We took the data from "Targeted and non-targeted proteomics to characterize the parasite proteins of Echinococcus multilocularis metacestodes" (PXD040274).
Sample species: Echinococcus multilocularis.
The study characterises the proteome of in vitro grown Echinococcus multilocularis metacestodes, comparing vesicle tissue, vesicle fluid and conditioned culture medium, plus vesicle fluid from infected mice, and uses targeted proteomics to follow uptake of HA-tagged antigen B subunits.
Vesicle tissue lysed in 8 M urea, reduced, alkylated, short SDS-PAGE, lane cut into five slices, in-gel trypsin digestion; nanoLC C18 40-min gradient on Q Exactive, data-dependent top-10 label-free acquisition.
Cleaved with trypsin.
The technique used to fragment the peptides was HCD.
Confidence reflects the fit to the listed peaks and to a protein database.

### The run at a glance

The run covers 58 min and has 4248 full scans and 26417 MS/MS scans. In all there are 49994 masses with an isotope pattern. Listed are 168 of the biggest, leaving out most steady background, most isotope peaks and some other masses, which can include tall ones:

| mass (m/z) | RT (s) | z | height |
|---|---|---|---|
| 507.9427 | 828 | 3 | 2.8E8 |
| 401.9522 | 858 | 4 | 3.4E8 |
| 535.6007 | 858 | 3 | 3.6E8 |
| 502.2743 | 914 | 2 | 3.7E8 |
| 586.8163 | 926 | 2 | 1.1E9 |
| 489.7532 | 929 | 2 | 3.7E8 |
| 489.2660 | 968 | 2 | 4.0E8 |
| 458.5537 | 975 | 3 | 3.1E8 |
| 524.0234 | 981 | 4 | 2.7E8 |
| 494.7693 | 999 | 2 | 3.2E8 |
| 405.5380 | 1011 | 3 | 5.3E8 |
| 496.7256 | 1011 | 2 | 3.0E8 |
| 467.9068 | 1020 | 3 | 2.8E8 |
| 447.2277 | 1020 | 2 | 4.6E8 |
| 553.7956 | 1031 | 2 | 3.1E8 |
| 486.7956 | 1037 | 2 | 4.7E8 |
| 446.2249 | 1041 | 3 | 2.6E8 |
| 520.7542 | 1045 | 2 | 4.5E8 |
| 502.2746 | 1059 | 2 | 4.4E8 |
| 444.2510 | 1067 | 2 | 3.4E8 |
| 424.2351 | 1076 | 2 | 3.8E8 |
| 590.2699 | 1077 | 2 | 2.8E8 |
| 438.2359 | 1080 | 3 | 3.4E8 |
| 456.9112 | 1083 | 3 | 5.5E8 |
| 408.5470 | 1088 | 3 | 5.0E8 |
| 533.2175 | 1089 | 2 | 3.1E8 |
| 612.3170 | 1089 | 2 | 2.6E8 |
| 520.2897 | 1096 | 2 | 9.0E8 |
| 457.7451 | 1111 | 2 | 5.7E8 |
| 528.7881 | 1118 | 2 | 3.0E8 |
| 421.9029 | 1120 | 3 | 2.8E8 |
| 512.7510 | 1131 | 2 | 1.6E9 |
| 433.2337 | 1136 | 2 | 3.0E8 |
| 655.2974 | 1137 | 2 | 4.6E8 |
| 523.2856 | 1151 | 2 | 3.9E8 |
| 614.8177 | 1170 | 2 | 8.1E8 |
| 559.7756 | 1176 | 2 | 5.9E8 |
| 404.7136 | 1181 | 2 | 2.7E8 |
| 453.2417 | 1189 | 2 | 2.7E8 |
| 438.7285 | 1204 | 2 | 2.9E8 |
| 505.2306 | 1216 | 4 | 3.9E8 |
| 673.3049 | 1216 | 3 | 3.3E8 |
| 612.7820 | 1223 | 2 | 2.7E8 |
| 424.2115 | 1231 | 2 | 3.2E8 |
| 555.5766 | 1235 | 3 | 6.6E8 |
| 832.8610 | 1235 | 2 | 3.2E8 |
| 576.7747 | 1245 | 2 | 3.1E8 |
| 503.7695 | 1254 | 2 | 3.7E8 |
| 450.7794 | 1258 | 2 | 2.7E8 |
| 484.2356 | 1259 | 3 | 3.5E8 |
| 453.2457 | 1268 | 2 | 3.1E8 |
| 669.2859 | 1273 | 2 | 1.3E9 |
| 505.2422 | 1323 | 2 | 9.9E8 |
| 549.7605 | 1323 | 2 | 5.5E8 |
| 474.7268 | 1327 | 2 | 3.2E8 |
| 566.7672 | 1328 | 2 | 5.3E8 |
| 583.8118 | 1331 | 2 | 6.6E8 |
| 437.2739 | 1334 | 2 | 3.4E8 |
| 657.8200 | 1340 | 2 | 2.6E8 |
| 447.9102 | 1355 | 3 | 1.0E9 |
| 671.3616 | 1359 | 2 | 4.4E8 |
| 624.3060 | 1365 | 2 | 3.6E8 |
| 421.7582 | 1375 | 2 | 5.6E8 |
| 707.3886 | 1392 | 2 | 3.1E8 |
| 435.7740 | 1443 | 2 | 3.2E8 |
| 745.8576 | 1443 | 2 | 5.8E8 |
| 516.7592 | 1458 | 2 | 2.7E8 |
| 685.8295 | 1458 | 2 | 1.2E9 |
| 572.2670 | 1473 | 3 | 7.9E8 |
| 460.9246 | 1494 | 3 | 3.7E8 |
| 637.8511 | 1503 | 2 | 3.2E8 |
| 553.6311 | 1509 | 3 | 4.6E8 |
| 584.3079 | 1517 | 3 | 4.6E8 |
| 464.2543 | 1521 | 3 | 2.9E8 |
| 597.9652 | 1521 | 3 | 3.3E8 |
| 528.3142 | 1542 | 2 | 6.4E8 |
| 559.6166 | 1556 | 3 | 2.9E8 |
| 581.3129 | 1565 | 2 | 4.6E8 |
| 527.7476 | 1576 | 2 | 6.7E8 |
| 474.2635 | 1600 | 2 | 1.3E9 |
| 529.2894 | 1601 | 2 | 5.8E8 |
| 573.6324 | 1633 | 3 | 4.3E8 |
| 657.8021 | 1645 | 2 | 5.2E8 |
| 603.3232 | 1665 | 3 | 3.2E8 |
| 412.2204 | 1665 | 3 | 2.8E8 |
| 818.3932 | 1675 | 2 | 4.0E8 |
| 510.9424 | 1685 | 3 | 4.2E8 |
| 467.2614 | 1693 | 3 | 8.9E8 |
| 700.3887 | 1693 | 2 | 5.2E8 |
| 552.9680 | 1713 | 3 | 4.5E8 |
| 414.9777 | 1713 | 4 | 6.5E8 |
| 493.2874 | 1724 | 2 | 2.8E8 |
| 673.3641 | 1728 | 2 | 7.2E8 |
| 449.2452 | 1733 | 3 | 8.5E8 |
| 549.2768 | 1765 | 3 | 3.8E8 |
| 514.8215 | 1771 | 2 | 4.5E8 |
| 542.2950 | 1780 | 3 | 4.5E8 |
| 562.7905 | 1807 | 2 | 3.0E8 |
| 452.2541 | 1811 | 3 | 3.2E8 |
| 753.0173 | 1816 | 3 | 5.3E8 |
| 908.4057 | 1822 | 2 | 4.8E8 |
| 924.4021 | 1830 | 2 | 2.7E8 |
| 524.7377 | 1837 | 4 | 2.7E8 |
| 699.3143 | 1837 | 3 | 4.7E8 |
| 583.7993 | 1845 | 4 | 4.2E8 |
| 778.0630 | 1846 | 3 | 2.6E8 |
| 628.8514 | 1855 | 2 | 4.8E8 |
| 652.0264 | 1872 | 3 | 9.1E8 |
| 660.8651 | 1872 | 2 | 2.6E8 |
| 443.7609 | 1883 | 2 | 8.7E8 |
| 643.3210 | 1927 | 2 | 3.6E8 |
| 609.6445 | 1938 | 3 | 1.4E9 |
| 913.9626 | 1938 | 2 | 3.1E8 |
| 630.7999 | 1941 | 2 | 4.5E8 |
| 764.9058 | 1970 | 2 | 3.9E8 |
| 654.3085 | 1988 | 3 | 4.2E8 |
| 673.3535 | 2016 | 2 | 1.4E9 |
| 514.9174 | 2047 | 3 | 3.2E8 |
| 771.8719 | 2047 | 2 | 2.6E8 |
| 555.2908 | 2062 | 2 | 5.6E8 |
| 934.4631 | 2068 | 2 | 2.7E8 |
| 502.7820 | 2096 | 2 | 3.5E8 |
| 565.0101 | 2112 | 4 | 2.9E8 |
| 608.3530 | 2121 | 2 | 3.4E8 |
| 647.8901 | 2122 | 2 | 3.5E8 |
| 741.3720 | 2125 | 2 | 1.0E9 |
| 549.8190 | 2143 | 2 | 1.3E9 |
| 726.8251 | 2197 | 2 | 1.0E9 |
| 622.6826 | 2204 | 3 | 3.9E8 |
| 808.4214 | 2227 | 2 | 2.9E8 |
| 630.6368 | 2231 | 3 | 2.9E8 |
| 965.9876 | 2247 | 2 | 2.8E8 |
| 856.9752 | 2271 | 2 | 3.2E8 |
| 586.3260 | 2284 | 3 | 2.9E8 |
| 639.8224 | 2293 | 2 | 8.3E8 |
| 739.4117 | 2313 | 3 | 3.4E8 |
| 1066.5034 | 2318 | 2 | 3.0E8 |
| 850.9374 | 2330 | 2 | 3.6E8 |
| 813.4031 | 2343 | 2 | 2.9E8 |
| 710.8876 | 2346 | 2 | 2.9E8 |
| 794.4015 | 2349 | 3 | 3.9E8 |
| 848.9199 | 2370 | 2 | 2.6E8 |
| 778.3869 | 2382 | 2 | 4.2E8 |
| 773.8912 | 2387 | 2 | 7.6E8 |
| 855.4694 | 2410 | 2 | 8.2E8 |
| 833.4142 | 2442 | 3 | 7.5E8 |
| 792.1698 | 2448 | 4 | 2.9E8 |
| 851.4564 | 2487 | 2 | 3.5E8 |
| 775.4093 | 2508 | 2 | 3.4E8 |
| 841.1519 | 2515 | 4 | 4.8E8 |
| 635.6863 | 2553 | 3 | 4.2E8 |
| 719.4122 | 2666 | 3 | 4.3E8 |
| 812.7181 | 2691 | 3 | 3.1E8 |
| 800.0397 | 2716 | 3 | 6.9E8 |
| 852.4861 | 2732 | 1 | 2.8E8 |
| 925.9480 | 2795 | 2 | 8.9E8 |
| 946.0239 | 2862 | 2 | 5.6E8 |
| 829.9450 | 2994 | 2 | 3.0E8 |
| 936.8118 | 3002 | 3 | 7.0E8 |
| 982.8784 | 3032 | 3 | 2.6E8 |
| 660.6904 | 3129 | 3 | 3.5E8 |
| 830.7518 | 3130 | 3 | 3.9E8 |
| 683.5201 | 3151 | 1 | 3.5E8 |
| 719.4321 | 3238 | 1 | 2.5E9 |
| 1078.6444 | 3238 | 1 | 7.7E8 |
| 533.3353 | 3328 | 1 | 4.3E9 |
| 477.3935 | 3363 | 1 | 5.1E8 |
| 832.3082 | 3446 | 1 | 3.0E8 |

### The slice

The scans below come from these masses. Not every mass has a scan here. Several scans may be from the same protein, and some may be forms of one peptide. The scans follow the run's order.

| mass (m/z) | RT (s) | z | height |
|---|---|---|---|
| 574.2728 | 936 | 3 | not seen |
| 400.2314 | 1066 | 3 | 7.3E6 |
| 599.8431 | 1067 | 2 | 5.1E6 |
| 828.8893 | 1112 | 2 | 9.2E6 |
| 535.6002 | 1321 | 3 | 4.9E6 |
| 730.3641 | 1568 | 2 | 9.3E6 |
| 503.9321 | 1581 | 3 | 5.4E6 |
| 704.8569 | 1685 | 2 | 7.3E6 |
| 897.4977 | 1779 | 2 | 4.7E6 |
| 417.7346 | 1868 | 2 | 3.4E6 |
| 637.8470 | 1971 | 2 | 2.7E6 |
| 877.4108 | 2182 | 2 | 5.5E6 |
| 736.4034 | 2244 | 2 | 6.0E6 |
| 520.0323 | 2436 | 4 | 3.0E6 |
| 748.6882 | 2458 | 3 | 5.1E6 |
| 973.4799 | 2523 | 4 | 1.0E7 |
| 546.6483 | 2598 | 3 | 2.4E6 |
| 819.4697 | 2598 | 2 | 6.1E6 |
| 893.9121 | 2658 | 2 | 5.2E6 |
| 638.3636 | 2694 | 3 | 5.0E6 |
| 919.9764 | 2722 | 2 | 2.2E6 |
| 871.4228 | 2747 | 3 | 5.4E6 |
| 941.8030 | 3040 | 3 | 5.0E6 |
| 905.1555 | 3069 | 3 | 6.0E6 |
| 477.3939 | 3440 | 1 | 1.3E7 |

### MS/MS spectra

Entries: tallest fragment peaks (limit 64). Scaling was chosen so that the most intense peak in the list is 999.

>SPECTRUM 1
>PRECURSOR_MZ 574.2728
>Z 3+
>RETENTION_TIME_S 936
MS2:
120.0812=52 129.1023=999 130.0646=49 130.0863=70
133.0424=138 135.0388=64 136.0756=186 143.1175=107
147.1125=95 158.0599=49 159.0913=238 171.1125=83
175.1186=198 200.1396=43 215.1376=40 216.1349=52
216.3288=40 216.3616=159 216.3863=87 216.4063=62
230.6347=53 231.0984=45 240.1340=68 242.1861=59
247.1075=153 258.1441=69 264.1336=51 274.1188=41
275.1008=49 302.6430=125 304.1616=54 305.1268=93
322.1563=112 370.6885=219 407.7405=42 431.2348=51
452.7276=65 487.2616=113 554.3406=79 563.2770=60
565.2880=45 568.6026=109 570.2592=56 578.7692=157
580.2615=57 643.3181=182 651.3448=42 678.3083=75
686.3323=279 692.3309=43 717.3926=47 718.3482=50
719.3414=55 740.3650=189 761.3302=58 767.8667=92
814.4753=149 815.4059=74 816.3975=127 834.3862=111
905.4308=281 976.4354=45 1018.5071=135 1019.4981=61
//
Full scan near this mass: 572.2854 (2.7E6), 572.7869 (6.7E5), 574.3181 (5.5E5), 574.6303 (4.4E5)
Assigned peaks: {"136.0756": "immonium Y", "159.0913": "immonium W", "175.1186": "y1", "230.6347": "y3^2", "304.1616": "y2", "322.1563": "a2", "452.7276": "y7^2", "568.6026": "prec-NH3^3", "570.2592": "y9-NH3^2", "578.7692": "y9^2", "686.3323": "y11^2", "767.8667": "y12^2"}
Peptide call: WYSKHDEVTDRER
Estimated probability: 0.99
Other candidates: nothing close

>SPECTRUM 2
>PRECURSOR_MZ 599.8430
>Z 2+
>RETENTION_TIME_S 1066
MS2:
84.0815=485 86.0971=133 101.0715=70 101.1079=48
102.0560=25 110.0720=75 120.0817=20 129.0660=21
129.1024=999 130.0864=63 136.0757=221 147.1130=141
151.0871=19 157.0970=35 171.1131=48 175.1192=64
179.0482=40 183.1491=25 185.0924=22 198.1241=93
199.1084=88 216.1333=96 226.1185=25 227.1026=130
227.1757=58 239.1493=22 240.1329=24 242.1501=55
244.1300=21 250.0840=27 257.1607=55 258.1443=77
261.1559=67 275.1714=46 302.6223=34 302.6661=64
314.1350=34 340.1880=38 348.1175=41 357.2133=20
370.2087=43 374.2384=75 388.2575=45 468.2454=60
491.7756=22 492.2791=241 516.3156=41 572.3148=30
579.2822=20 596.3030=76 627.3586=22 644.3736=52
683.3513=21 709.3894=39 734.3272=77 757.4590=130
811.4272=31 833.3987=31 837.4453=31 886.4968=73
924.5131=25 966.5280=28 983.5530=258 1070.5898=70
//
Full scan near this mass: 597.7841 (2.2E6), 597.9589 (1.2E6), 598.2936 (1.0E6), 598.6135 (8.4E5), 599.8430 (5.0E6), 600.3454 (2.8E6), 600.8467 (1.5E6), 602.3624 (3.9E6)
Assigned peaks: {"84.0815": "immonium K-NH3", "86.0971": "immonium L/I", "101.0715": "immonium Q", "101.1079": "a1", "102.0560": "immonium E", "129.1024": "y1-H2O", "130.0864": "y1-NH3", "147.1130": "y1", "198.1241": "b2-H2O", "199.1084": "b2-NH3", "216.1333": "b2", "257.1607": "y2-H2O", "258.1443": "y2-NH3", "275.1714": "y2", "314.1350": "internal SPE", "340.1880": "internal PEL", "370.2087": "internal LQQ", "388.2575": "y3", "468.2454": "internal PELQ", "492.2791": "y8^2", "516.3156": "y4", "596.3030": "internal PELQQ", "644.3736": "y5", "709.3894": "internal PELQQL", "757.4590": "y6", "811.4272": "b7", "886.4968": "y7", "924.5131": "b8", "966.5280": "y8-NH3", "983.5530": "y8", "1070.5898": "y9"}
Peptide call: KSPELQQLQK
Estimated probability: 0.99
Other candidates: nothing close

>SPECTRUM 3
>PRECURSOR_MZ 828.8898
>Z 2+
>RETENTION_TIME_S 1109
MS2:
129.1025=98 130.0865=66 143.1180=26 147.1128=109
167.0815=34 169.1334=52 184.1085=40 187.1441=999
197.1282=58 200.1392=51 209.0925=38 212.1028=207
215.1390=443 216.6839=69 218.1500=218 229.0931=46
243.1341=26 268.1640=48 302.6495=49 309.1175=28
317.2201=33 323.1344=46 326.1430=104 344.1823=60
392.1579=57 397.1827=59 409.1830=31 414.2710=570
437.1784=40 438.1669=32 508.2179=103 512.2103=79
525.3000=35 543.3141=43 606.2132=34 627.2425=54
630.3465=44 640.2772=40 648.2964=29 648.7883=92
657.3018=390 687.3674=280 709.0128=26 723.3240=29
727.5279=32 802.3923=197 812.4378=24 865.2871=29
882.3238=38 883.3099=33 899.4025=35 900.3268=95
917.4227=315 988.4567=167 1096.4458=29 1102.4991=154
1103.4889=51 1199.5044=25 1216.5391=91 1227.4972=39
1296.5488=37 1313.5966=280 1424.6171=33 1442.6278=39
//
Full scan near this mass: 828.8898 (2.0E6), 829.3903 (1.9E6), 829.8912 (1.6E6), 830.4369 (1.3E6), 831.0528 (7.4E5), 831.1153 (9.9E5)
Assigned peaks: {"129.1025": "y1-H2O", "130.0865": "y1-NH3", "147.1128": "y1", "184.1085": "internal PN-CO", "187.1441": "a2", "197.1282": "b2-H2O", "200.1392": "y2-H2O", "212.1028": "internal PN", "215.1390": "b2", "218.1500": "y2", "229.0931": "internal NN", "243.1341": "internal IE", "268.1640": "internal PVA", "317.2201": "y3", "326.1430": "internal PNN", "344.1823": "b3", "397.1827": "internal PNNA", "414.2710": "y4", "512.2103": "internal PNNAD", "525.3000": "y5-H2O", "543.3141": "y5", "630.3465": "y6", "648.2964": "y13-H2O^2", "648.7883": "y13-NH3^2", "657.3018": "y13^2", "687.3674": "y7", "723.3240": "b7-NH3", "802.3923": "y8", "899.4025": "y9-H2O", "917.4227": "y9", "988.4567": "y10", "1096.4458": "b11-H2O", "1102.4991": "y11", "1216.5391": "y12", "1313.5966": "y13", "1424.6171": "y14-H2O", "1442.6278": "y14"}
Peptide call: TIEPNNADDGSEPVAK
Estimated probability: 0.99
Other candidates: nothing close

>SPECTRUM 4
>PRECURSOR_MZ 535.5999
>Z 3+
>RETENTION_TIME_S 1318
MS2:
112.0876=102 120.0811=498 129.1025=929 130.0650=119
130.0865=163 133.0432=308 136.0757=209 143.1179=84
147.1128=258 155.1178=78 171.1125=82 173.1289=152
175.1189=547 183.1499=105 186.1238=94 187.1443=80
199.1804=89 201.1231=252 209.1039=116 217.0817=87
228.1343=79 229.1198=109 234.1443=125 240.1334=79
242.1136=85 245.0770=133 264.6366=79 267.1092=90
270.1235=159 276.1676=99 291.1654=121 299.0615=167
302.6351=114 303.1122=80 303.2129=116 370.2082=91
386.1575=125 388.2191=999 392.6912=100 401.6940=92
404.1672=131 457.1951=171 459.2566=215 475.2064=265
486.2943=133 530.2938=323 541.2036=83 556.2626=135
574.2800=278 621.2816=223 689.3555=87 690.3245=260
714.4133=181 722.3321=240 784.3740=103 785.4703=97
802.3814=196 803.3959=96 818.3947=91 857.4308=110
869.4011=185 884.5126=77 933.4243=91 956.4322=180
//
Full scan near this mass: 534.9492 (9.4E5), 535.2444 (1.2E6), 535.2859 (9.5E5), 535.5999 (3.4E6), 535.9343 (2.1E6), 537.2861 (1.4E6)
Assigned peaks: {"129.1025": "y1-H2O", "130.0865": "y1-NH3", "133.0432": "immonium C(cam)", "147.1128": "y1", "234.1443": "y2", "240.1334": "internal AAP", "242.1136": "internal PGS", "267.1092": "b2", "291.1654": "y3", "303.1122": "internal C[Carbamidomethyl]AA", "370.2082": "y4-H2O", "386.1575": "b3-H2O", "388.2191": "y4", "392.6912": "b7-H2O^2", "401.6940": "b7^2", "404.1672": "b3", "457.1951": "b4-H2O", "459.2566": "y5", "475.2064": "b4", "530.2938": "y6", "556.2626": "b5-H2O", "574.2800": "b5", "690.3245": "y7", "784.3740": "b7-H2O", "802.3814": "b7"}
Peptide call: EHHAVLDLC[Carbamidomethyl]AAPGSK
Estimated probability: 0.99
Other candidates: nothing close

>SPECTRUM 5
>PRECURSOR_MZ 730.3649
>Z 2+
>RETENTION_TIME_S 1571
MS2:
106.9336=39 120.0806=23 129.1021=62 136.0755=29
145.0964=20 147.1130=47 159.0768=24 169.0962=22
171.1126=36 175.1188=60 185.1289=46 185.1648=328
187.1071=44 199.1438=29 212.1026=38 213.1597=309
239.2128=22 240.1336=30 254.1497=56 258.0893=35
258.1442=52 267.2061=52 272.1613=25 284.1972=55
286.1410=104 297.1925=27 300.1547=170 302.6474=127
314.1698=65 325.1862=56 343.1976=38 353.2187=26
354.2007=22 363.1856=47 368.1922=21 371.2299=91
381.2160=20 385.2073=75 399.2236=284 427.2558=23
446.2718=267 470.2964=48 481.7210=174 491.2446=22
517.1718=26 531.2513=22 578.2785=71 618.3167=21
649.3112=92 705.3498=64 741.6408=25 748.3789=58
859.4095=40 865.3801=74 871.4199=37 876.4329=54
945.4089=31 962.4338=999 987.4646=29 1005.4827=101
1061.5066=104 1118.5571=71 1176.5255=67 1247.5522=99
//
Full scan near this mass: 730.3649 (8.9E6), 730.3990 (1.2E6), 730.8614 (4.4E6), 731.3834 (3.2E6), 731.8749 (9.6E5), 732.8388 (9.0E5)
Assigned peaks: {"159.0768": "internal GT", "175.1188": "y1", "185.1289": "internal LA", "185.1648": "a2", "213.1597": "b2", "258.0893": "internal PC[Carbamidomethyl]", "284.1972": "b3", "286.1410": "internal ADV", "300.1547": "internal LAD", "371.2299": "a4", "381.2160": "b4-H2O", "399.2236": "b4", "446.2718": "y4", "481.7210": "y9^2", "517.1718": "internal PC[Carbamidomethyl]SGD", "531.2513": "y10^2", "618.3167": "y6", "705.3498": "y7", "865.3801": "y8", "945.4089": "y9-NH3", "962.4338": "y9", "1061.5066": "y10", "1176.5255": "y11", "1247.5522": "y12"}
Peptide call: VLADVPC[Carbamidomethyl]SGDGTLR
Estimated probability: 0.99
Other candidates: nothing close
Likely also present: LGTALEQVASQSEK (2+, m/z 730.88): y1 147.1130, b2 171.1126, b3 272.1613, b4 343.1976, y3 363.1856, y4 491.2446, y5 578.2785, y6 649.3112, y7 748.3789, y9 1005.4827

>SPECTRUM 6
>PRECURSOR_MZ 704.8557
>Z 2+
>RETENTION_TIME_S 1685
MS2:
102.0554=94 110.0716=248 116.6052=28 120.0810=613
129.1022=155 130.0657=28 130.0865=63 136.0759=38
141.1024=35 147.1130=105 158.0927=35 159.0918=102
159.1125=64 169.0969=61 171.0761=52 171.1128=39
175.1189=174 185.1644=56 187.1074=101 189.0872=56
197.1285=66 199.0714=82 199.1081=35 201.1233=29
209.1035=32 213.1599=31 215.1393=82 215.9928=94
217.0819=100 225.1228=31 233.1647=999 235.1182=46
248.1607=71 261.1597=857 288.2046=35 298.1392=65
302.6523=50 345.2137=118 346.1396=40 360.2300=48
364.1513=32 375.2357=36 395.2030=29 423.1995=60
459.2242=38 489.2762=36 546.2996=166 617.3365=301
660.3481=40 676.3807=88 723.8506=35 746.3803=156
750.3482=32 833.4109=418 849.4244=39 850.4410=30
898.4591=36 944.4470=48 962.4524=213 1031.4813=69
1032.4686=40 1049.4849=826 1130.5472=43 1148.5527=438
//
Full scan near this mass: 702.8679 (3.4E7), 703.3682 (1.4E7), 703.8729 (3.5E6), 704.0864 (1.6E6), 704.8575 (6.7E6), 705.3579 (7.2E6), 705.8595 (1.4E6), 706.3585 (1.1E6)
Assigned peaks: {"102.0554": "immonium E", "120.0810": "immonium F", "158.0927": "y1-NH3", "159.1125": "internal VS-CO", "169.0969": "internal VS-H2O", "175.1189": "y1", "185.1644": "internal LV-CO", "187.1074": "internal VS", "189.0872": "internal SE-CO", "199.0714": "internal SE-H2O", "201.1233": "internal LS", "213.1599": "internal LV", "217.0819": "internal SE", "233.1647": "a2", "261.1597": "b2", "360.2300": "b3", "375.2357": "y3", "489.2762": "y4", "546.2996": "y5", "617.3365": "y6", "746.3803": "y7", "833.4109": "y8", "944.4470": "y9-H2O", "962.4524": "y9", "1031.4813": "y10-H2O", "1032.4686": "y10-NH3", "1049.4849": "y10", "1148.5527": "y11"}
Peptide call: FLVSESEAGNLSR
Estimated probability: 0.99
Other candidates: nothing close

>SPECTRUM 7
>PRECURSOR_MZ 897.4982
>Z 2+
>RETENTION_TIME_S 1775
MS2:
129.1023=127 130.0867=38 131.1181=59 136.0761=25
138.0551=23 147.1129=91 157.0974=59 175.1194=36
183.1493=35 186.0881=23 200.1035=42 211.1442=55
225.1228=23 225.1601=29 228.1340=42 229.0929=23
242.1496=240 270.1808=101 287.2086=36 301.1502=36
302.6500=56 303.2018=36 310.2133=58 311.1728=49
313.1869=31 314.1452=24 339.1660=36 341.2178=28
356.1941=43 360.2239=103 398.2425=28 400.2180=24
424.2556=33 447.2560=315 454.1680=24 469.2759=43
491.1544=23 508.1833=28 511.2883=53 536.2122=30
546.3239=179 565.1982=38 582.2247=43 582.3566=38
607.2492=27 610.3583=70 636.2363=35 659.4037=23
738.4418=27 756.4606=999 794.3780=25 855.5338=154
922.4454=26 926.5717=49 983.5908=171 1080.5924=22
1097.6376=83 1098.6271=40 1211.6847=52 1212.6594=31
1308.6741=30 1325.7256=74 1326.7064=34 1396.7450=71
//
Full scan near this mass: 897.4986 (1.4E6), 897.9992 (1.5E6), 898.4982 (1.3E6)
Assigned peaks: {"129.1023": "a2", "130.0867": "y1-NH3", "147.1129": "y1", "157.0974": "b2", "183.1493": "internal PI-CO", "186.0881": "internal AN", "200.1035": "internal QA", "211.1442": "internal PI", "228.1340": "internal GAV", "229.0929": "internal NN", "242.1496": "internal IQ", "270.1808": "b3", "301.1502": "internal VSGG", "303.2018": "y3", "310.2133": "internal VPI", "313.1869": "internal IQA", "314.1452": "internal QAN", "341.2178": "internal VIQ", "360.2239": "y4", "398.2425": "b4", "447.2560": "y5", "469.2759": "b5", "511.2883": "internal PIVSGG", "546.3239": "y6", "659.4037": "y7", "738.4418": "y8-H2O", "756.4606": "y8", "794.3780": "b8-NH3", "855.5338": "y9", "922.4454": "b10-NH3", "926.5717": "y10", "983.5908": "y11", "1080.5924": "y12-NH3", "1097.6376": "y12", "1211.6847": "y13", "1308.6741": "y14-NH3", "1325.7256": "y14", "1396.7450": "y15"}
Peptide call: GVIQANNNGAVPIVSGGVK
Estimated probability: 0.99
Other candidates: nothing close

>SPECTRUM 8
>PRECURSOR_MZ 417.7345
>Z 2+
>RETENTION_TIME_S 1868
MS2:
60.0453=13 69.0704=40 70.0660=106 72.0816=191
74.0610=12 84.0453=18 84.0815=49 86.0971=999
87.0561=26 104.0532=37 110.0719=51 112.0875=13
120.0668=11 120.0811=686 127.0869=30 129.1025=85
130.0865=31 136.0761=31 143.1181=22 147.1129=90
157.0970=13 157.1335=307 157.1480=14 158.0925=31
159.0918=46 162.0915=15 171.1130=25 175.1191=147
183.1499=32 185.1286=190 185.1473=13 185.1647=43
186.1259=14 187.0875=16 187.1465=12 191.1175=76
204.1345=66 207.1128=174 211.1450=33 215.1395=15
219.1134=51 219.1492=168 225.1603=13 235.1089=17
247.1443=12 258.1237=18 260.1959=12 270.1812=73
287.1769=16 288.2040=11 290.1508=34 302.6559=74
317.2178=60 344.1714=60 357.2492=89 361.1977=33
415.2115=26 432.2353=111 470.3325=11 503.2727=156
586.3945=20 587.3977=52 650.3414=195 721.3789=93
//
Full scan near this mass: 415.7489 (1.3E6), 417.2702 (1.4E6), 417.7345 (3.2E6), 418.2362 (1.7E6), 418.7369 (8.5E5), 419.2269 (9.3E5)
Assigned peaks: {"86.0971": "immonium L/I", "112.0875": "immonium R-NH3", "120.0811": "immonium F", "157.1335": "a2", "158.0925": "y1-NH3", "159.0918": "immonium W", "175.1191": "y1", "185.1286": "b2", "191.1175": "internal AF-CO", "219.1134": "internal AF", "258.1237": "internal AW", "290.1508": "internal AFA", "344.1714": "y2-NH3", "361.1977": "y2", "415.2115": "y3-NH3", "432.2353": "y3", "503.2727": "y4", "650.3414": "y5", "721.3789": "y6"}
Peptide call: IAFAAWR
Estimated probability: 0.99
Other candidates: nothing close

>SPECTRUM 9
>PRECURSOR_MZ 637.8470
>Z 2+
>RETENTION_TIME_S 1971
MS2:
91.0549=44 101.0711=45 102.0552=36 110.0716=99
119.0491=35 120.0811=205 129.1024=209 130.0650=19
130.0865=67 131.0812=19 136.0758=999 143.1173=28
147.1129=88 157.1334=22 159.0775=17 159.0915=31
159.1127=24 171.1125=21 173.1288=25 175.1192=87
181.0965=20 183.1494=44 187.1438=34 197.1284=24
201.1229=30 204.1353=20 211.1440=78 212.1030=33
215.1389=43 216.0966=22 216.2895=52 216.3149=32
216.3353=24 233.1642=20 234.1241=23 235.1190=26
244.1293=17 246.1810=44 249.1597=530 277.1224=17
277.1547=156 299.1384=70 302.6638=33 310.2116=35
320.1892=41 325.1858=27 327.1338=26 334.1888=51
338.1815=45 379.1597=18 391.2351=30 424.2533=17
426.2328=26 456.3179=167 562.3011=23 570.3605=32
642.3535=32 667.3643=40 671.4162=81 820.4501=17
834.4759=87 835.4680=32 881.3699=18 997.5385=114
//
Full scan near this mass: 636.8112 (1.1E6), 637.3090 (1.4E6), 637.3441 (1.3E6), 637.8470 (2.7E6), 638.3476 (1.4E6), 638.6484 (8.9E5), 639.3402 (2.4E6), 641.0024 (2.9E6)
Assigned peaks: {"129.1024": "y1-H2O", "130.0865": "y1-NH3", "136.0758": "immonium Y", "147.1129": "y1", "183.1494": "internal PL-CO", "211.1440": "internal PL", "212.1030": "internal NP", "216.0966": "internal TN", "246.1810": "y2", "249.1597": "a2", "277.1547": "b2", "299.1384": "internal YY-CO", "310.2116": "internal PLV", "325.1858": "internal NPL", "327.1338": "internal YY", "379.1597": "internal YTN", "424.2533": "internal NPLV", "426.2328": "internal TNPL", "456.3179": "y4", "570.3605": "y5", "834.4759": "y7", "997.5385": "y8"}
Peptide call: YLYYTNPLVK picked at isotope +1
Estimated probability: 0.99
Other candidates: nothing close

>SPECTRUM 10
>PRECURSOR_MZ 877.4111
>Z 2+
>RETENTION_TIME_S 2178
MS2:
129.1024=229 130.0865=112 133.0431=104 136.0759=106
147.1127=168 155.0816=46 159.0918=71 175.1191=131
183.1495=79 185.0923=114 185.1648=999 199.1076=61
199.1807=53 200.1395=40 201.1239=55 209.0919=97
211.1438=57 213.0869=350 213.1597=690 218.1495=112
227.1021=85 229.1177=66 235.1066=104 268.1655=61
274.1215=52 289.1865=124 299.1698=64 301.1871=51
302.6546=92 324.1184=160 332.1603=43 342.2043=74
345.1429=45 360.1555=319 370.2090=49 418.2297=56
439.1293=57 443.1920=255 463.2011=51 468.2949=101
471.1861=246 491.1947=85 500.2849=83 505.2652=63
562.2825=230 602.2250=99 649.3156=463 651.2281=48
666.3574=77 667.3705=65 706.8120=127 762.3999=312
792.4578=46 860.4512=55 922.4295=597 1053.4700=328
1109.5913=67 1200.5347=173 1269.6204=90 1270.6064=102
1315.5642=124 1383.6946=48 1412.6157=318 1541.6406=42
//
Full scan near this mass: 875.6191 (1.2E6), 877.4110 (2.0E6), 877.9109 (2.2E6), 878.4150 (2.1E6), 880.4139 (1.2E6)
Assigned peaks: {"129.1024": "y1-H2O", "130.0865": "y1-NH3", "133.0431": "immonium C(cam)", "147.1127": "y1", "185.0923": "internal PD-CO", "185.1648": "a2", "199.1076": "internal EP-CO", "200.1395": "y2-H2O", "201.1239": "y2-NH3", "209.0919": "internal EP-H2O", "213.0869": "internal PD", "213.1597": "b2", "218.1495": "y2", "227.1021": "internal EP", "229.1177": "internal VE", "274.1215": "internal C[Carbamidomethyl]L", "289.1865": "y3", "342.2043": "b3", "345.1429": "internal GSEA", "360.1555": "internal PDF", "418.2297": "y4", "491.1947": "internal PDFM", "505.2652": "y5", "562.2825": "y6", "649.3156": "y7", "651.2281": "internal PDFMC[Carbamidomethyl]", "706.8120": "y13^2", "762.3999": "y8", "922.4295": "y9", "1053.4700": "y10", "1200.5347": "y11", "1315.5642": "y12", "1412.6157": "y13"}
Peptide call: LVEPDFMC[Carbamidomethyl]LSGSEAAK
Estimated probability: 0.99
Other candidates: nothing close

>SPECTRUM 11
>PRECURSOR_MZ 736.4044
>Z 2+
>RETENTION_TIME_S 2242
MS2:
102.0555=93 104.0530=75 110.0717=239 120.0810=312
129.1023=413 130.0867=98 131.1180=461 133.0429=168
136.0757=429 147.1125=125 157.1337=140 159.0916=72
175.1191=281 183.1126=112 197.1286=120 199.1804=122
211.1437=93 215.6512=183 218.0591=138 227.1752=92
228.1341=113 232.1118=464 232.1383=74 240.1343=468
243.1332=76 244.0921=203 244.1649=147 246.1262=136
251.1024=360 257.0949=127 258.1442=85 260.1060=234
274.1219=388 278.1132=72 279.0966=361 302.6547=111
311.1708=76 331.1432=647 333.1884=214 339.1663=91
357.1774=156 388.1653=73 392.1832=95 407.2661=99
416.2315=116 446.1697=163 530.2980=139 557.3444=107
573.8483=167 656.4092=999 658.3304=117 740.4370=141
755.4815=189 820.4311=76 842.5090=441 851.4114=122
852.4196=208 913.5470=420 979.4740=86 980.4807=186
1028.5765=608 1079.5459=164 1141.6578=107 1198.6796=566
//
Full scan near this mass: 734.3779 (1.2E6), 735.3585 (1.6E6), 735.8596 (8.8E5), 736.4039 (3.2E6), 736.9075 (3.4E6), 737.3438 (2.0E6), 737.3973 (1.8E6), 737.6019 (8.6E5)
Assigned peaks: {"133.0429": "immonium C(cam)", "175.1191": "y1", "232.1383": "y2", "240.1343": "internal ASV-H2O", "246.1262": "a2", "258.1442": "internal ASV", "274.1219": "b2", "331.1432": "b3", "333.1884": "y3", "357.1774": "internal GLDA", "446.1697": "internal C[Carbamidomethyl]GLD", "656.4092": "y6", "755.4815": "y7", "842.5090": "y8", "913.5470": "y9", "1028.5765": "y10", "1141.6578": "y11", "1198.6796": "y12"}
Peptide call: LC[Carbamidomethyl]GLDASVPLITGR
Estimated probability: 0.99
Other candidates: nothing close

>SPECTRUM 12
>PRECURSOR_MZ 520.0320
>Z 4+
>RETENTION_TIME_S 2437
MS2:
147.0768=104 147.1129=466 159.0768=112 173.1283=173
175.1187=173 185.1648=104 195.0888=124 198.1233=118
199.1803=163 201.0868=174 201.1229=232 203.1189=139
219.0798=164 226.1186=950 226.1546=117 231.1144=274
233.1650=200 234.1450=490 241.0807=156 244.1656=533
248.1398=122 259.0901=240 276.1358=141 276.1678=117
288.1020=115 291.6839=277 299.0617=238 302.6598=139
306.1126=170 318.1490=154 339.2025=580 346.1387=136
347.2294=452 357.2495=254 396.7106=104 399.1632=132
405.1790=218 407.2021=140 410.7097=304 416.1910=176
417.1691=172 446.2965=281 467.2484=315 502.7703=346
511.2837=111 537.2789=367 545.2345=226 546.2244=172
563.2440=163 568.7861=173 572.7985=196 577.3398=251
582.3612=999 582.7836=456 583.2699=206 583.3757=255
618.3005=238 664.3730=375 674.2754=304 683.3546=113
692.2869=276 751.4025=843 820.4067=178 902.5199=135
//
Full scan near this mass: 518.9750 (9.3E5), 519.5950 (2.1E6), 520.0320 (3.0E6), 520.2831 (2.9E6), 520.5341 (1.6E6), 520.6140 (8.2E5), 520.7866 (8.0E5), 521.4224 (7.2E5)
Assigned peaks: {"147.1129": "y1", "226.1546": "y2-H2O", "233.1650": "a2", "244.1656": "y2", "291.6839": "y5^2", "339.2025": "internal LPQ", "357.2495": "y3", "410.7097": "b7^2", "467.2484": "b8^2", "502.7703": "b9^2", "582.3612": "y5", "582.7836": "b10^2", "618.3005": "b11^2", "683.3546": "b6", "820.4067": "b7"}
Peptide call: FLHDGIHLAC[Carbamidomethyl]AFLPQLPK
Estimated probability: 0.99
Other candidates: nothing close
Likely also present: QFSAEEISSMVLSK (3+, m/z 519.26): y2 234.1450, b2 276.1358, y3 347.2294, y4 446.2965, b5 563.2440, y5 577.3398, y6 664.3730, b6 692.2869, y7 751.4025

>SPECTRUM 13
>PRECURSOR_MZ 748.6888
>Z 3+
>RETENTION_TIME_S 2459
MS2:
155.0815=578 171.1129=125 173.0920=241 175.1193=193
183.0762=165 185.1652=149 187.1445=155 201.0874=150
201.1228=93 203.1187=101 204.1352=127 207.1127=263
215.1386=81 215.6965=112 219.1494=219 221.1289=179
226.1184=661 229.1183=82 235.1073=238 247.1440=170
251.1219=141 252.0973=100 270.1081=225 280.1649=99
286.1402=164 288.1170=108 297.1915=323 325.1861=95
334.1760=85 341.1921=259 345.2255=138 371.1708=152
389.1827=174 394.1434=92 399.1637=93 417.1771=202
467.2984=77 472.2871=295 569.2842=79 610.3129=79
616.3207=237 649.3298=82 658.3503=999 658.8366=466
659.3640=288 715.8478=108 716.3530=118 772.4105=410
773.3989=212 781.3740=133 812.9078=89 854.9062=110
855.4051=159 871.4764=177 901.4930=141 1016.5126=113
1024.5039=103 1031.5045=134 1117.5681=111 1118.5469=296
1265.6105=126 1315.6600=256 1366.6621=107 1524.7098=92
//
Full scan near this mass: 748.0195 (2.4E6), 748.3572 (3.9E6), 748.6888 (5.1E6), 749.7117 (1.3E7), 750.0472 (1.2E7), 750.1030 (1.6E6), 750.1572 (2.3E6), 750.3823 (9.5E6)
Assigned peaks: {"173.0920": "a2", "175.1193": "y1", "183.0762": "b2-H2O", "201.0874": "b2", "270.1081": "b3-H2O", "288.1170": "b3", "334.1760": "internal SFV", "371.1708": "internal WPS", "394.1434": "internal FMD", "417.1771": "b4-H2O", "472.2871": "y4", "649.3298": "y11-H2O^2", "715.8478": "y12^2", "716.3530": "y12^2 M+1", "773.3989": "y6", "781.3740": "y13^2", "854.9062": "y14^2", "855.4051": "y14^2 M+1", "901.4930": "y7", "1016.5126": "y8", "1117.5681": "y9", "1315.6600": "y11"}
Peptide call: EASFVFMDPTTDKDWPSIR picked at isotope +2
Estimated probability: 0.99
Other candidates: nothing close

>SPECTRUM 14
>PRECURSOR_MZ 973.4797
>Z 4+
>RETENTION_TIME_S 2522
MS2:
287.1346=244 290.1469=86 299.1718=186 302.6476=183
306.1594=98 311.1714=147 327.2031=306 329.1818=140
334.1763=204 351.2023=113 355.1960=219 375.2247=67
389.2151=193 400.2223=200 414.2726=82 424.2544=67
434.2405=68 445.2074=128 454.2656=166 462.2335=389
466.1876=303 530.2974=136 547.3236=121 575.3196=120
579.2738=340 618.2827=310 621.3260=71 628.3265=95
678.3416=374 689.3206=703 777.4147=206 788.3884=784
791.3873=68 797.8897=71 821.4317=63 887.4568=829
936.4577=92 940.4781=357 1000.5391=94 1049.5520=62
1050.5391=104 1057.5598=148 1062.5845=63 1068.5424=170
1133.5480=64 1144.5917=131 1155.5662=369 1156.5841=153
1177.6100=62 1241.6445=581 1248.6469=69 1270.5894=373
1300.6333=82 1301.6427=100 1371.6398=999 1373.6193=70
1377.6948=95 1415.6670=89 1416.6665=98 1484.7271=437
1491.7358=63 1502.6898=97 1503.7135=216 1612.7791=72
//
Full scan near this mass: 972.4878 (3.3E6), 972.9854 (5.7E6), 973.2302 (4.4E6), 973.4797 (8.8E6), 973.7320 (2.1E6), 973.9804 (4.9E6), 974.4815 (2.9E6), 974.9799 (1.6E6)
Assigned peaks: {"287.1346": "b3", "290.1469": "y2", "355.1960": "internal PSGI", "389.2151": "y3", "400.2223": "b4", "454.2656": "internal PSGIV", "618.2827": "y5", "621.3260": "y12^2", "628.3265": "b6", "689.3206": "y6", "788.3884": "y7", "887.4568": "y8", "1000.5391": "y9", "1057.5598": "y10", "1062.5845": "b10", "1133.5480": "b21-H2O^2", "1144.5917": "y11", "1177.6100": "b11", "1241.6445": "y12", "1248.6469": "b12", "1377.6948": "b13", "1491.7358": "b14"}
Peptide call: SAQLVELLHADAENKFTDVDSYAEPSGIVVANDVDR picked at isotope +3
Estimated probability: 0.95
Other candidates: nothing close

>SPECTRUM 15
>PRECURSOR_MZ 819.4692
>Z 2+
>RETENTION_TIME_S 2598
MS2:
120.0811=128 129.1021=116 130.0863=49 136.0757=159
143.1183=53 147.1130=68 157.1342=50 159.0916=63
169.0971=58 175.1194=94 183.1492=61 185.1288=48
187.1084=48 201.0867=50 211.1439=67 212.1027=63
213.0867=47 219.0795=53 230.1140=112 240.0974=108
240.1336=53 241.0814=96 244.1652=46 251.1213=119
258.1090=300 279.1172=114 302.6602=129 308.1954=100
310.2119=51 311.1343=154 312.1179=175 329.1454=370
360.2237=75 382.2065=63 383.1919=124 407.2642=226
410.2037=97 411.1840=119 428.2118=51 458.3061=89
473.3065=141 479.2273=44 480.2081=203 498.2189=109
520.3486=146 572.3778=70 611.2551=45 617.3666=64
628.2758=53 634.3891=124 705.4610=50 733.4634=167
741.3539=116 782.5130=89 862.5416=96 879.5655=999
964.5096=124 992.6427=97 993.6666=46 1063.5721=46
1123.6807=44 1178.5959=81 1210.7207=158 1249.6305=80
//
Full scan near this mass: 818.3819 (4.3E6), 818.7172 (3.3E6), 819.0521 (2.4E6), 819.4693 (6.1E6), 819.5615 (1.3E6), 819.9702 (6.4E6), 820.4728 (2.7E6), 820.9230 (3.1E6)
Assigned peaks: {"129.1021": "y1-H2O", "130.0863": "y1-NH3", "147.1130": "y1", "169.0971": "internal VS-H2O", "183.1492": "internal LP-CO", "187.1084": "internal VS", "201.0867": "internal EA", "211.1439": "internal LP", "219.0795": "internal SM", "230.1140": "a2", "240.0974": "b2-H2O", "241.0814": "b2-NH3", "258.1090": "b2", "308.1954": "internal LPP", "310.2119": "internal PLV", "311.1343": "b3-H2O", "312.1179": "b3-NH3", "329.1454": "b3", "360.2237": "y3", "407.2642": "internal PPLV", "410.2037": "b4-H2O", "411.1840": "b4-NH3", "428.2118": "b4", "473.3065": "y4", "498.2189": "b5-NH3", "520.3486": "internal PPLVL", "572.3778": "y5", "628.2758": "b6-H2O", "634.3891": "internal PPLVLN", "741.3539": "b7-H2O", "782.5130": "y7", "862.5416": "y8-NH3", "879.5655": "y8", "992.6427": "y9", "1123.6807": "y10", "1210.7207": "y11"}
Peptide call: QEAVSMLPPLVLNVK
Estimated probability: 0.99
Other candidates: nothing close

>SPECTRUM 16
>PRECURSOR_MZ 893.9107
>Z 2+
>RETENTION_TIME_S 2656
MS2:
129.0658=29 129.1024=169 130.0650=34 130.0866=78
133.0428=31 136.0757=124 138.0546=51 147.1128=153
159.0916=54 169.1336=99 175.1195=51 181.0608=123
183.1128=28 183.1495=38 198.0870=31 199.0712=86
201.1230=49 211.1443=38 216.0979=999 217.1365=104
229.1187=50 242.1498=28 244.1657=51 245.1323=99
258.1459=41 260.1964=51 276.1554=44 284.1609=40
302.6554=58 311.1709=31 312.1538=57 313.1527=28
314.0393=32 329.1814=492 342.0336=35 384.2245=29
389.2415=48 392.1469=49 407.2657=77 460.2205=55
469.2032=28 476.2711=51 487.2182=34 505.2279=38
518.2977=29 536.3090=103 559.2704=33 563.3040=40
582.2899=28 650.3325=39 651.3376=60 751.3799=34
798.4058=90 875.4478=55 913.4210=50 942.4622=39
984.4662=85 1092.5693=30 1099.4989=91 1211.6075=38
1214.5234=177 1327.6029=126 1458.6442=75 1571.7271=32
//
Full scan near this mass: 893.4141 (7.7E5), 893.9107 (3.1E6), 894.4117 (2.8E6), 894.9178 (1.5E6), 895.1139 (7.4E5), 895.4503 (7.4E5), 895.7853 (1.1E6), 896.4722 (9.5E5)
Assigned peaks: {"129.1024": "y1-H2O", "130.0866": "y1-NH3", "147.1128": "y1", "198.0870": "b2-H2O", "199.0712": "b2-NH3", "201.1230": "internal LD-CO", "216.0979": "b2", "217.1365": "internal LM-CO", "229.1187": "internal LD", "242.1498": "internal QL", "245.1323": "internal LM", "260.1964": "y2", "311.1709": "b3-H2O", "312.1538": "b3-NH3", "329.1814": "b3", "392.1469": "internal FDE", "407.2657": "y3", "460.2205": "b4", "505.2279": "internal DEFL", "518.2977": "y4-H2O", "536.3090": "y4", "651.3376": "y5", "798.4058": "y6", "913.4210": "y7", "984.4662": "y8", "1099.4989": "y9", "1214.5234": "y10", "1327.6029": "y11", "1458.6442": "y12", "1571.7271": "y13"}
Peptide call: SQLMLDDADFDEFLK
Estimated probability: 0.99
Other candidates: nothing close

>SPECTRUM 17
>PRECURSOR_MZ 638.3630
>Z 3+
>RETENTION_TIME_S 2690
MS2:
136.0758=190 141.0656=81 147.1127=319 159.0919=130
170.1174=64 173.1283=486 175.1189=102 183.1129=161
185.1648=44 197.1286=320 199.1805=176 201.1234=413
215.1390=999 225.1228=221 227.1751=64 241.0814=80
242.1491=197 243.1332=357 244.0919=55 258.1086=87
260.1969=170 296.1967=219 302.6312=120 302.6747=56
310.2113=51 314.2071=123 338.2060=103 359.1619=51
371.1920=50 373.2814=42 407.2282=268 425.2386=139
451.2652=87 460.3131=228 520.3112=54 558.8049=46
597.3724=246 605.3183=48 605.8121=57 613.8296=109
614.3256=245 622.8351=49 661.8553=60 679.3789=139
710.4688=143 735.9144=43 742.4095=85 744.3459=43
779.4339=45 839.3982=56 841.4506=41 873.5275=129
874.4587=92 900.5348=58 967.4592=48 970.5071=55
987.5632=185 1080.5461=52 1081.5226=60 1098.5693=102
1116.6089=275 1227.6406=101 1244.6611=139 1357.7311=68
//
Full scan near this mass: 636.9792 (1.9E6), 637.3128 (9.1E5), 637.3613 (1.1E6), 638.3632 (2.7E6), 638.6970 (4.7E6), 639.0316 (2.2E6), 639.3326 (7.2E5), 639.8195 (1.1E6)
Assigned peaks: {"136.0758": "immonium Y", "147.1127": "y1", "173.1283": "internal LS-CO", "183.1129": "internal LS-H2O", "199.1805": "internal LL-CO", "201.1234": "internal LS", "215.1390": "a2", "225.1228": "b2-H2O", "227.1751": "internal LL", "242.1491": "internal LQ", "243.1332": "b2", "244.0919": "internal EN", "258.1086": "internal QE", "260.1969": "y2", "296.1967": "internal LLS-H2O", "314.2071": "internal LLS", "338.2060": "b3-H2O", "371.1920": "internal LQE", "373.2814": "y3", "425.2386": "b4-H2O", "451.2652": "internal LHSI", "460.3131": "y4", "558.8049": "y9^2", "597.3724": "y5", "613.8296": "y10-H2O^2", "614.3256": "y10-NH3^2", "622.8351": "y10^2", "679.3789": "y11^2", "735.9144": "y12^2", "779.4339": "y13^2", "873.5275": "y7", "987.5632": "y8", "1116.6089": "y9", "1227.6406": "y10-NH3", "1244.6611": "y10", "1357.7311": "y11"}
Peptide call: ELLSLLQENYLHSIIK
Estimated probability: 0.99
Other candidates: nothing close

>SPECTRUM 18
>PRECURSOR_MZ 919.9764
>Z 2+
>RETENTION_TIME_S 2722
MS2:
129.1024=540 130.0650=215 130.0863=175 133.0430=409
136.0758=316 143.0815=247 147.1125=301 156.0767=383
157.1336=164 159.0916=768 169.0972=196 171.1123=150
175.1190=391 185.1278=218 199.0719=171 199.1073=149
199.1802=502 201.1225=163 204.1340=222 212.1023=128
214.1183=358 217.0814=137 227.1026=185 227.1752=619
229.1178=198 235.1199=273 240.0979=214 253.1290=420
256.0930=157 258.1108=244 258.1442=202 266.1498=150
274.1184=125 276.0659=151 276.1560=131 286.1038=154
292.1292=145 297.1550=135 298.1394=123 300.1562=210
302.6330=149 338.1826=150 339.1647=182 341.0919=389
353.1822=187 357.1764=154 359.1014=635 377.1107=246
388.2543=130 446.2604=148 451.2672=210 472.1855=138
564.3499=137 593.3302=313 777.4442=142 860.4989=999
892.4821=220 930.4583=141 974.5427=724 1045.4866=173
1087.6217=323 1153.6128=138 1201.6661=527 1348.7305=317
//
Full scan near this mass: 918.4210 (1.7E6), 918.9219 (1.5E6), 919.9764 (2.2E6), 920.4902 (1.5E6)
Assigned peaks: {"133.0430": "immonium C(cam)", "136.0758": "immonium Y", "175.1190": "y1", "199.0719": "b2-H2O", "217.0814": "b2", "297.1550": "internal PAQ", "338.1826": "y2", "359.1014": "b3-H2O", "377.1107": "b3", "451.2672": "y3", "472.1855": "b4-H2O", "564.3499": "y4", "860.4989": "y7", "974.5427": "y8", "1087.6217": "y9", "1201.6661": "y10", "1348.7305": "y11"}
Peptide call: ESC[Carbamidomethyl]LFNLNPAQILYR picked at isotope +1
Estimated probability: 0.90
Other candidates: nothing close

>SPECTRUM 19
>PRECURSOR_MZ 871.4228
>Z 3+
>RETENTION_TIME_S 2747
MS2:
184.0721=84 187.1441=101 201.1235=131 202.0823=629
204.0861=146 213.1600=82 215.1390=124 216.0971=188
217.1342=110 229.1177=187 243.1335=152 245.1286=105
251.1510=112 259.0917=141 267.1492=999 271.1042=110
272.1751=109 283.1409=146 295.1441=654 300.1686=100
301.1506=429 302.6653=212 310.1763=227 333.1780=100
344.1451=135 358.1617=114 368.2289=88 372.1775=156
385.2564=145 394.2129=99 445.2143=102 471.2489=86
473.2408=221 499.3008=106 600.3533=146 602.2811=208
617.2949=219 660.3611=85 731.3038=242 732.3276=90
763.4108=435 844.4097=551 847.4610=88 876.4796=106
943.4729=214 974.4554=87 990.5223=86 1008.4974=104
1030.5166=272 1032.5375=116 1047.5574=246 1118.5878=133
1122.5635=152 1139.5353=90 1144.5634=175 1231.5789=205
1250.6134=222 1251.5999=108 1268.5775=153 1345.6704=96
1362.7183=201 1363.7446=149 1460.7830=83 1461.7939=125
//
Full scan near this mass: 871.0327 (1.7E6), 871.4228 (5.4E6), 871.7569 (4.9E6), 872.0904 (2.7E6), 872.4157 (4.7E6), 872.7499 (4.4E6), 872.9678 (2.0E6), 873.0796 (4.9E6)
Assigned peaks: {"267.1492": "a2", "283.1409": "internal NSV-H2O", "295.1441": "b2", "301.1506": "internal NSV", "310.1763": "y2", "358.1617": "internal VEE", "372.1775": "internal EEL", "394.2129": "b3", "473.2408": "y3", "602.2811": "y4", "844.4097": "y6", "943.4729": "y7", "1008.4974": "b8", "1030.5166": "y8", "1139.5353": "b9", "1144.5634": "y9", "1231.5789": "y10", "1268.5775": "b10"}
Peptide call: FFVEELKDMELSNSVLEEYYK
Estimated probability: 0.99
Other candidates: nothing close

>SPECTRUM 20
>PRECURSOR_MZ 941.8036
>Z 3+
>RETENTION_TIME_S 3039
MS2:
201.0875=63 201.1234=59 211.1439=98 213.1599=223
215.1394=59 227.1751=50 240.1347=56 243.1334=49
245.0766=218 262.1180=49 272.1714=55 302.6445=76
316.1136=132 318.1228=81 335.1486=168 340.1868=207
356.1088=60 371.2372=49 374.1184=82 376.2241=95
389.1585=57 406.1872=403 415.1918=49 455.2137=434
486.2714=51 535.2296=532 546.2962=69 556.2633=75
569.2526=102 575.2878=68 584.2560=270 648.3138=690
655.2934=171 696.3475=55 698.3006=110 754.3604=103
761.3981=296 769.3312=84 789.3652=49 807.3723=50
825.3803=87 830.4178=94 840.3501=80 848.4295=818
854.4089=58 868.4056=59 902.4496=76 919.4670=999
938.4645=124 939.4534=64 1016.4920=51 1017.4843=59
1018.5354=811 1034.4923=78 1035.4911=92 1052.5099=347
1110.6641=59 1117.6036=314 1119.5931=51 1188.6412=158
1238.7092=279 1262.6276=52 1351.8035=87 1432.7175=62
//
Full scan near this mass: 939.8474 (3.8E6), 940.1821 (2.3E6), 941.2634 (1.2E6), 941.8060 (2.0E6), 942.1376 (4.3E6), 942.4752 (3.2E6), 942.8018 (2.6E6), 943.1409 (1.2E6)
Assigned peaks: {"201.0875": "internal EA", "201.1234": "internal SI", "211.1439": "internal PL", "213.1599": "b2", "215.1394": "internal TL", "227.1751": "internal IL", "243.1334": "internal LE", "245.0766": "internal ED", "316.1136": "internal DEA", "318.1228": "y2-NH3", "335.1486": "y2", "340.1868": "internal PLE", "356.1088": "internal EDE-H2O", "374.1184": "internal EDE", "376.2241": "b3", "389.1585": "y3-NH3", "406.1872": "y3", "455.2137": "internal PLED", "535.2296": "y4", "546.2962": "b5-H2O", "584.2560": "internal PLEDE", "648.3138": "y5", "655.2934": "internal PLEDEA", "761.3981": "y6", "807.3723": "b7-H2O", "825.3803": "b7", "830.4178": "y7-H2O", "848.4295": "y7", "919.4670": "y8", "938.4645": "b8", "1018.5354": "y9", "1034.4923": "b9-H2O", "1035.4911": "b9-NH3", "1052.5099": "b9", "1117.6036": "y10", "1188.6412": "y11", "1432.7175": "y13"}
Peptide call: LVYSTC[Carbamidomethyl]TLNPLEDEAVVASILEAC[Carbamidomethyl]R
Estimated probability: 0.99
Other candidates: nothing close

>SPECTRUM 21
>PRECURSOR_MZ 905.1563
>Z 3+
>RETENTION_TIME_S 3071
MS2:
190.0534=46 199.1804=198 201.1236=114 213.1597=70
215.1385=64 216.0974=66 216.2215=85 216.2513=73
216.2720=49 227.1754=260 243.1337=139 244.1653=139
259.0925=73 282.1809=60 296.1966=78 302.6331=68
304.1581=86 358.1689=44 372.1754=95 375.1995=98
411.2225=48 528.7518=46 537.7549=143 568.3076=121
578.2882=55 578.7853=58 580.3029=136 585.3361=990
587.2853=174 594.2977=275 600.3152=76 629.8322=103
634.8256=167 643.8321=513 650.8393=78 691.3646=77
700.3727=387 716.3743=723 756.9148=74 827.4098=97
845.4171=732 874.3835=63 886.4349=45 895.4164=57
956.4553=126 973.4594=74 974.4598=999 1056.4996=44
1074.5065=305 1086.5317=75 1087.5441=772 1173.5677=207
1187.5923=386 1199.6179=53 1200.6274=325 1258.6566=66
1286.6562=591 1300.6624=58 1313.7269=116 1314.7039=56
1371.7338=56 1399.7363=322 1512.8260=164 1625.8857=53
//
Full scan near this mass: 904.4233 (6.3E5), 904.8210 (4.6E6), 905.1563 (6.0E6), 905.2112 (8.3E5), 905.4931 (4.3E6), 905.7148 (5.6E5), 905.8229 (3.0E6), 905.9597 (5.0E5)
Assigned peaks: {"199.1804": "internal LL-CO", "201.1236": "b2", "213.1597": "internal LV", "215.1385": "internal LE-CO", "227.1754": "internal LL", "243.1337": "internal LE", "259.0925": "internal EE", "282.1809": "internal PLA", "296.1966": "b3-H2O", "304.1581": "y2", "358.1689": "y3-NH3", "372.1754": "internal LEE", "375.1995": "y3", "411.2225": "internal PLAE", "528.7518": "b10-H2O^2", "537.7549": "b10^2", "568.3076": "y5-NH3", "585.3361": "y5", "594.2977": "b11^2", "634.8256": "b12-H2O^2", "643.8321": "b12^2", "691.3646": "b13-H2O^2", "700.3727": "b13^2", "716.3743": "y6", "756.9148": "b14^2", "845.4171": "y7", "956.4553": "y8-H2O", "974.4598": "y8", "1056.4996": "b10-H2O", "1074.5065": "b10", "1087.5441": "y9", "1187.5923": "b11", "1200.6274": "y10", "1258.6566": "a12", "1286.6562": "b12", "1399.7363": "b13", "1512.8260": "b14"}
Peptide call: ISLSASERDDLVLLLLEEMPLAER picked at isotope +1
Estimated probability: 0.99
Other candidates: nothing close

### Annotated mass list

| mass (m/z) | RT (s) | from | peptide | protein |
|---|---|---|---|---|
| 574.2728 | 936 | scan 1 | WYSKHDEVTDRER | tRNA (cytosine(34)-C(5))-methyltransferase (A0A087W1D2) |
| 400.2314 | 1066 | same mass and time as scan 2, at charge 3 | KSPELQQLQK | tRNA (cytosine(34)-C(5))-methyltransferase (A0A087W1D2) |
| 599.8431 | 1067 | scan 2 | KSPELQQLQK | tRNA (cytosine(34)-C(5))-methyltransferase (A0A087W1D2) |
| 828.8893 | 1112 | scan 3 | TIEPNNADDGSEPVAK | tRNA (cytosine(34)-C(5))-methyltransferase (A0A087W1D2) |
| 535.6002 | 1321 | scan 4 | EHHAVLDLC[Carbamidomethyl]AAPGSK | tRNA (cytosine(34)-C(5))-methyltransferase (A0A087W1D2) |
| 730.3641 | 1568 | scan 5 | VLADVPC[Carbamidomethyl]SGDGTLR | tRNA (cytosine(34)-C(5))-methyltransferase (A0A087W1D2) |
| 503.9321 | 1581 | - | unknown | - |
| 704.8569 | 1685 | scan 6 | FLVSESEAGNLSR | tRNA (cytosine(34)-C(5))-methyltransferase (A0A087W1D2) |
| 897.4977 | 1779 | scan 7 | GVIQANNNGAVPIVSGGVK | tRNA (cytosine(34)-C(5))-methyltransferase (A0A087W1D2) |
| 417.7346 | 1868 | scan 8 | IAFAAWR | tRNA (cytosine(34)-C(5))-methyltransferase (A0A087W1D2) |
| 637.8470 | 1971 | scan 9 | YLYYTNPLVK picked at isotope +1 | tRNA (cytosine(34)-C(5))-methyltransferase (A0A087W1D2) |
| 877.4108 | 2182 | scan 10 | LVEPDFMC[Carbamidomethyl]LSGSEAAK | tRNA (cytosine(34)-C(5))-methyltransferase (A0A087W1D2) |
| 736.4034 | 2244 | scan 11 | LC[Carbamidomethyl]GLDASVPLITGR | tRNA (cytosine(34)-C(5))-methyltransferase (A0A087W1D2) |
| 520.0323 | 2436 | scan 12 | FLHDGIHLAC[Carbamidomethyl]AFLPQLPK | tRNA (cytosine(34)-C(5))-methyltransferase (A0A087W1D2) |
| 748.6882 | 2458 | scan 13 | EASFVFMDPTTDKDWPSIR picked at isotope +2 | tRNA (cytosine(34)-C(5))-methyltransferase (A0A087W1D2) |
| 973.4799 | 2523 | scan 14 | SAQLVELLHADAENKFTDVDSYAEPSGIVVANDVDR picked at isotope +3 | tRNA (cytosine(34)-C(5))-methyltransferase (A0A087W1D2) |
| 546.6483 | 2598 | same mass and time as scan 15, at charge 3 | QEAVSMLPPLVLNVK | tRNA (cytosine(34)-C(5))-methyltransferase (A0A087W1D2) |
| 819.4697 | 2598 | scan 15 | QEAVSMLPPLVLNVK | tRNA (cytosine(34)-C(5))-methyltransferase (A0A087W1D2) |
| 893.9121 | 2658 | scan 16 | SQLMLDDADFDEFLK | tRNA (cytosine(34)-C(5))-methyltransferase (A0A087W1D2) |
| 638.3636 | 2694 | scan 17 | ELLSLLQENYLHSIIK | tRNA (cytosine(34)-C(5))-methyltransferase (A0A087W1D2) |
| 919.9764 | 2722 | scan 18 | ESC[Carbamidomethyl]LFNLNPAQILYR picked at isotope +1 | tRNA (cytosine(34)-C(5))-methyltransferase (A0A087W1D2) |
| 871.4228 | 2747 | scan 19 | FFVEELKDMELSNSVLEEYYK | tRNA (cytosine(34)-C(5))-methyltransferase (A0A087W1D2) |
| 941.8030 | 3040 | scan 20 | LVYSTC[Carbamidomethyl]TLNPLEDEAVVASILEAC[Carbamidomethyl]R | tRNA (cytosine(34)-C(5))-methyltransferase (A0A087W1D2) |
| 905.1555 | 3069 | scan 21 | ISLSASERDDLVLLLLEEMPLAER picked at isotope +1 | tRNA (cytosine(34)-C(5))-methyltransferase (A0A087W1D2) |
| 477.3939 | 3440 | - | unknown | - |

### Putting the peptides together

- Scans 1, 2, 3, 4, 5, 6, 7, 8, 9, 10, 11, 12, 13, 14, 15, 16, 17, 18, 19, 20 and 21: 21 peptides of tRNA (cytosine(34)-C(5))-methyltransferase (EmuJ_000210000, A0A087W1D2). These scans cover residues 9-44, 65-80, 115-203, 253-266, 312-336, 341-356, 378-390, 447-462, 473-491, 500-514, 526-554, 569-586, 600-623, 673-679 and 699-712 of its 731 residues.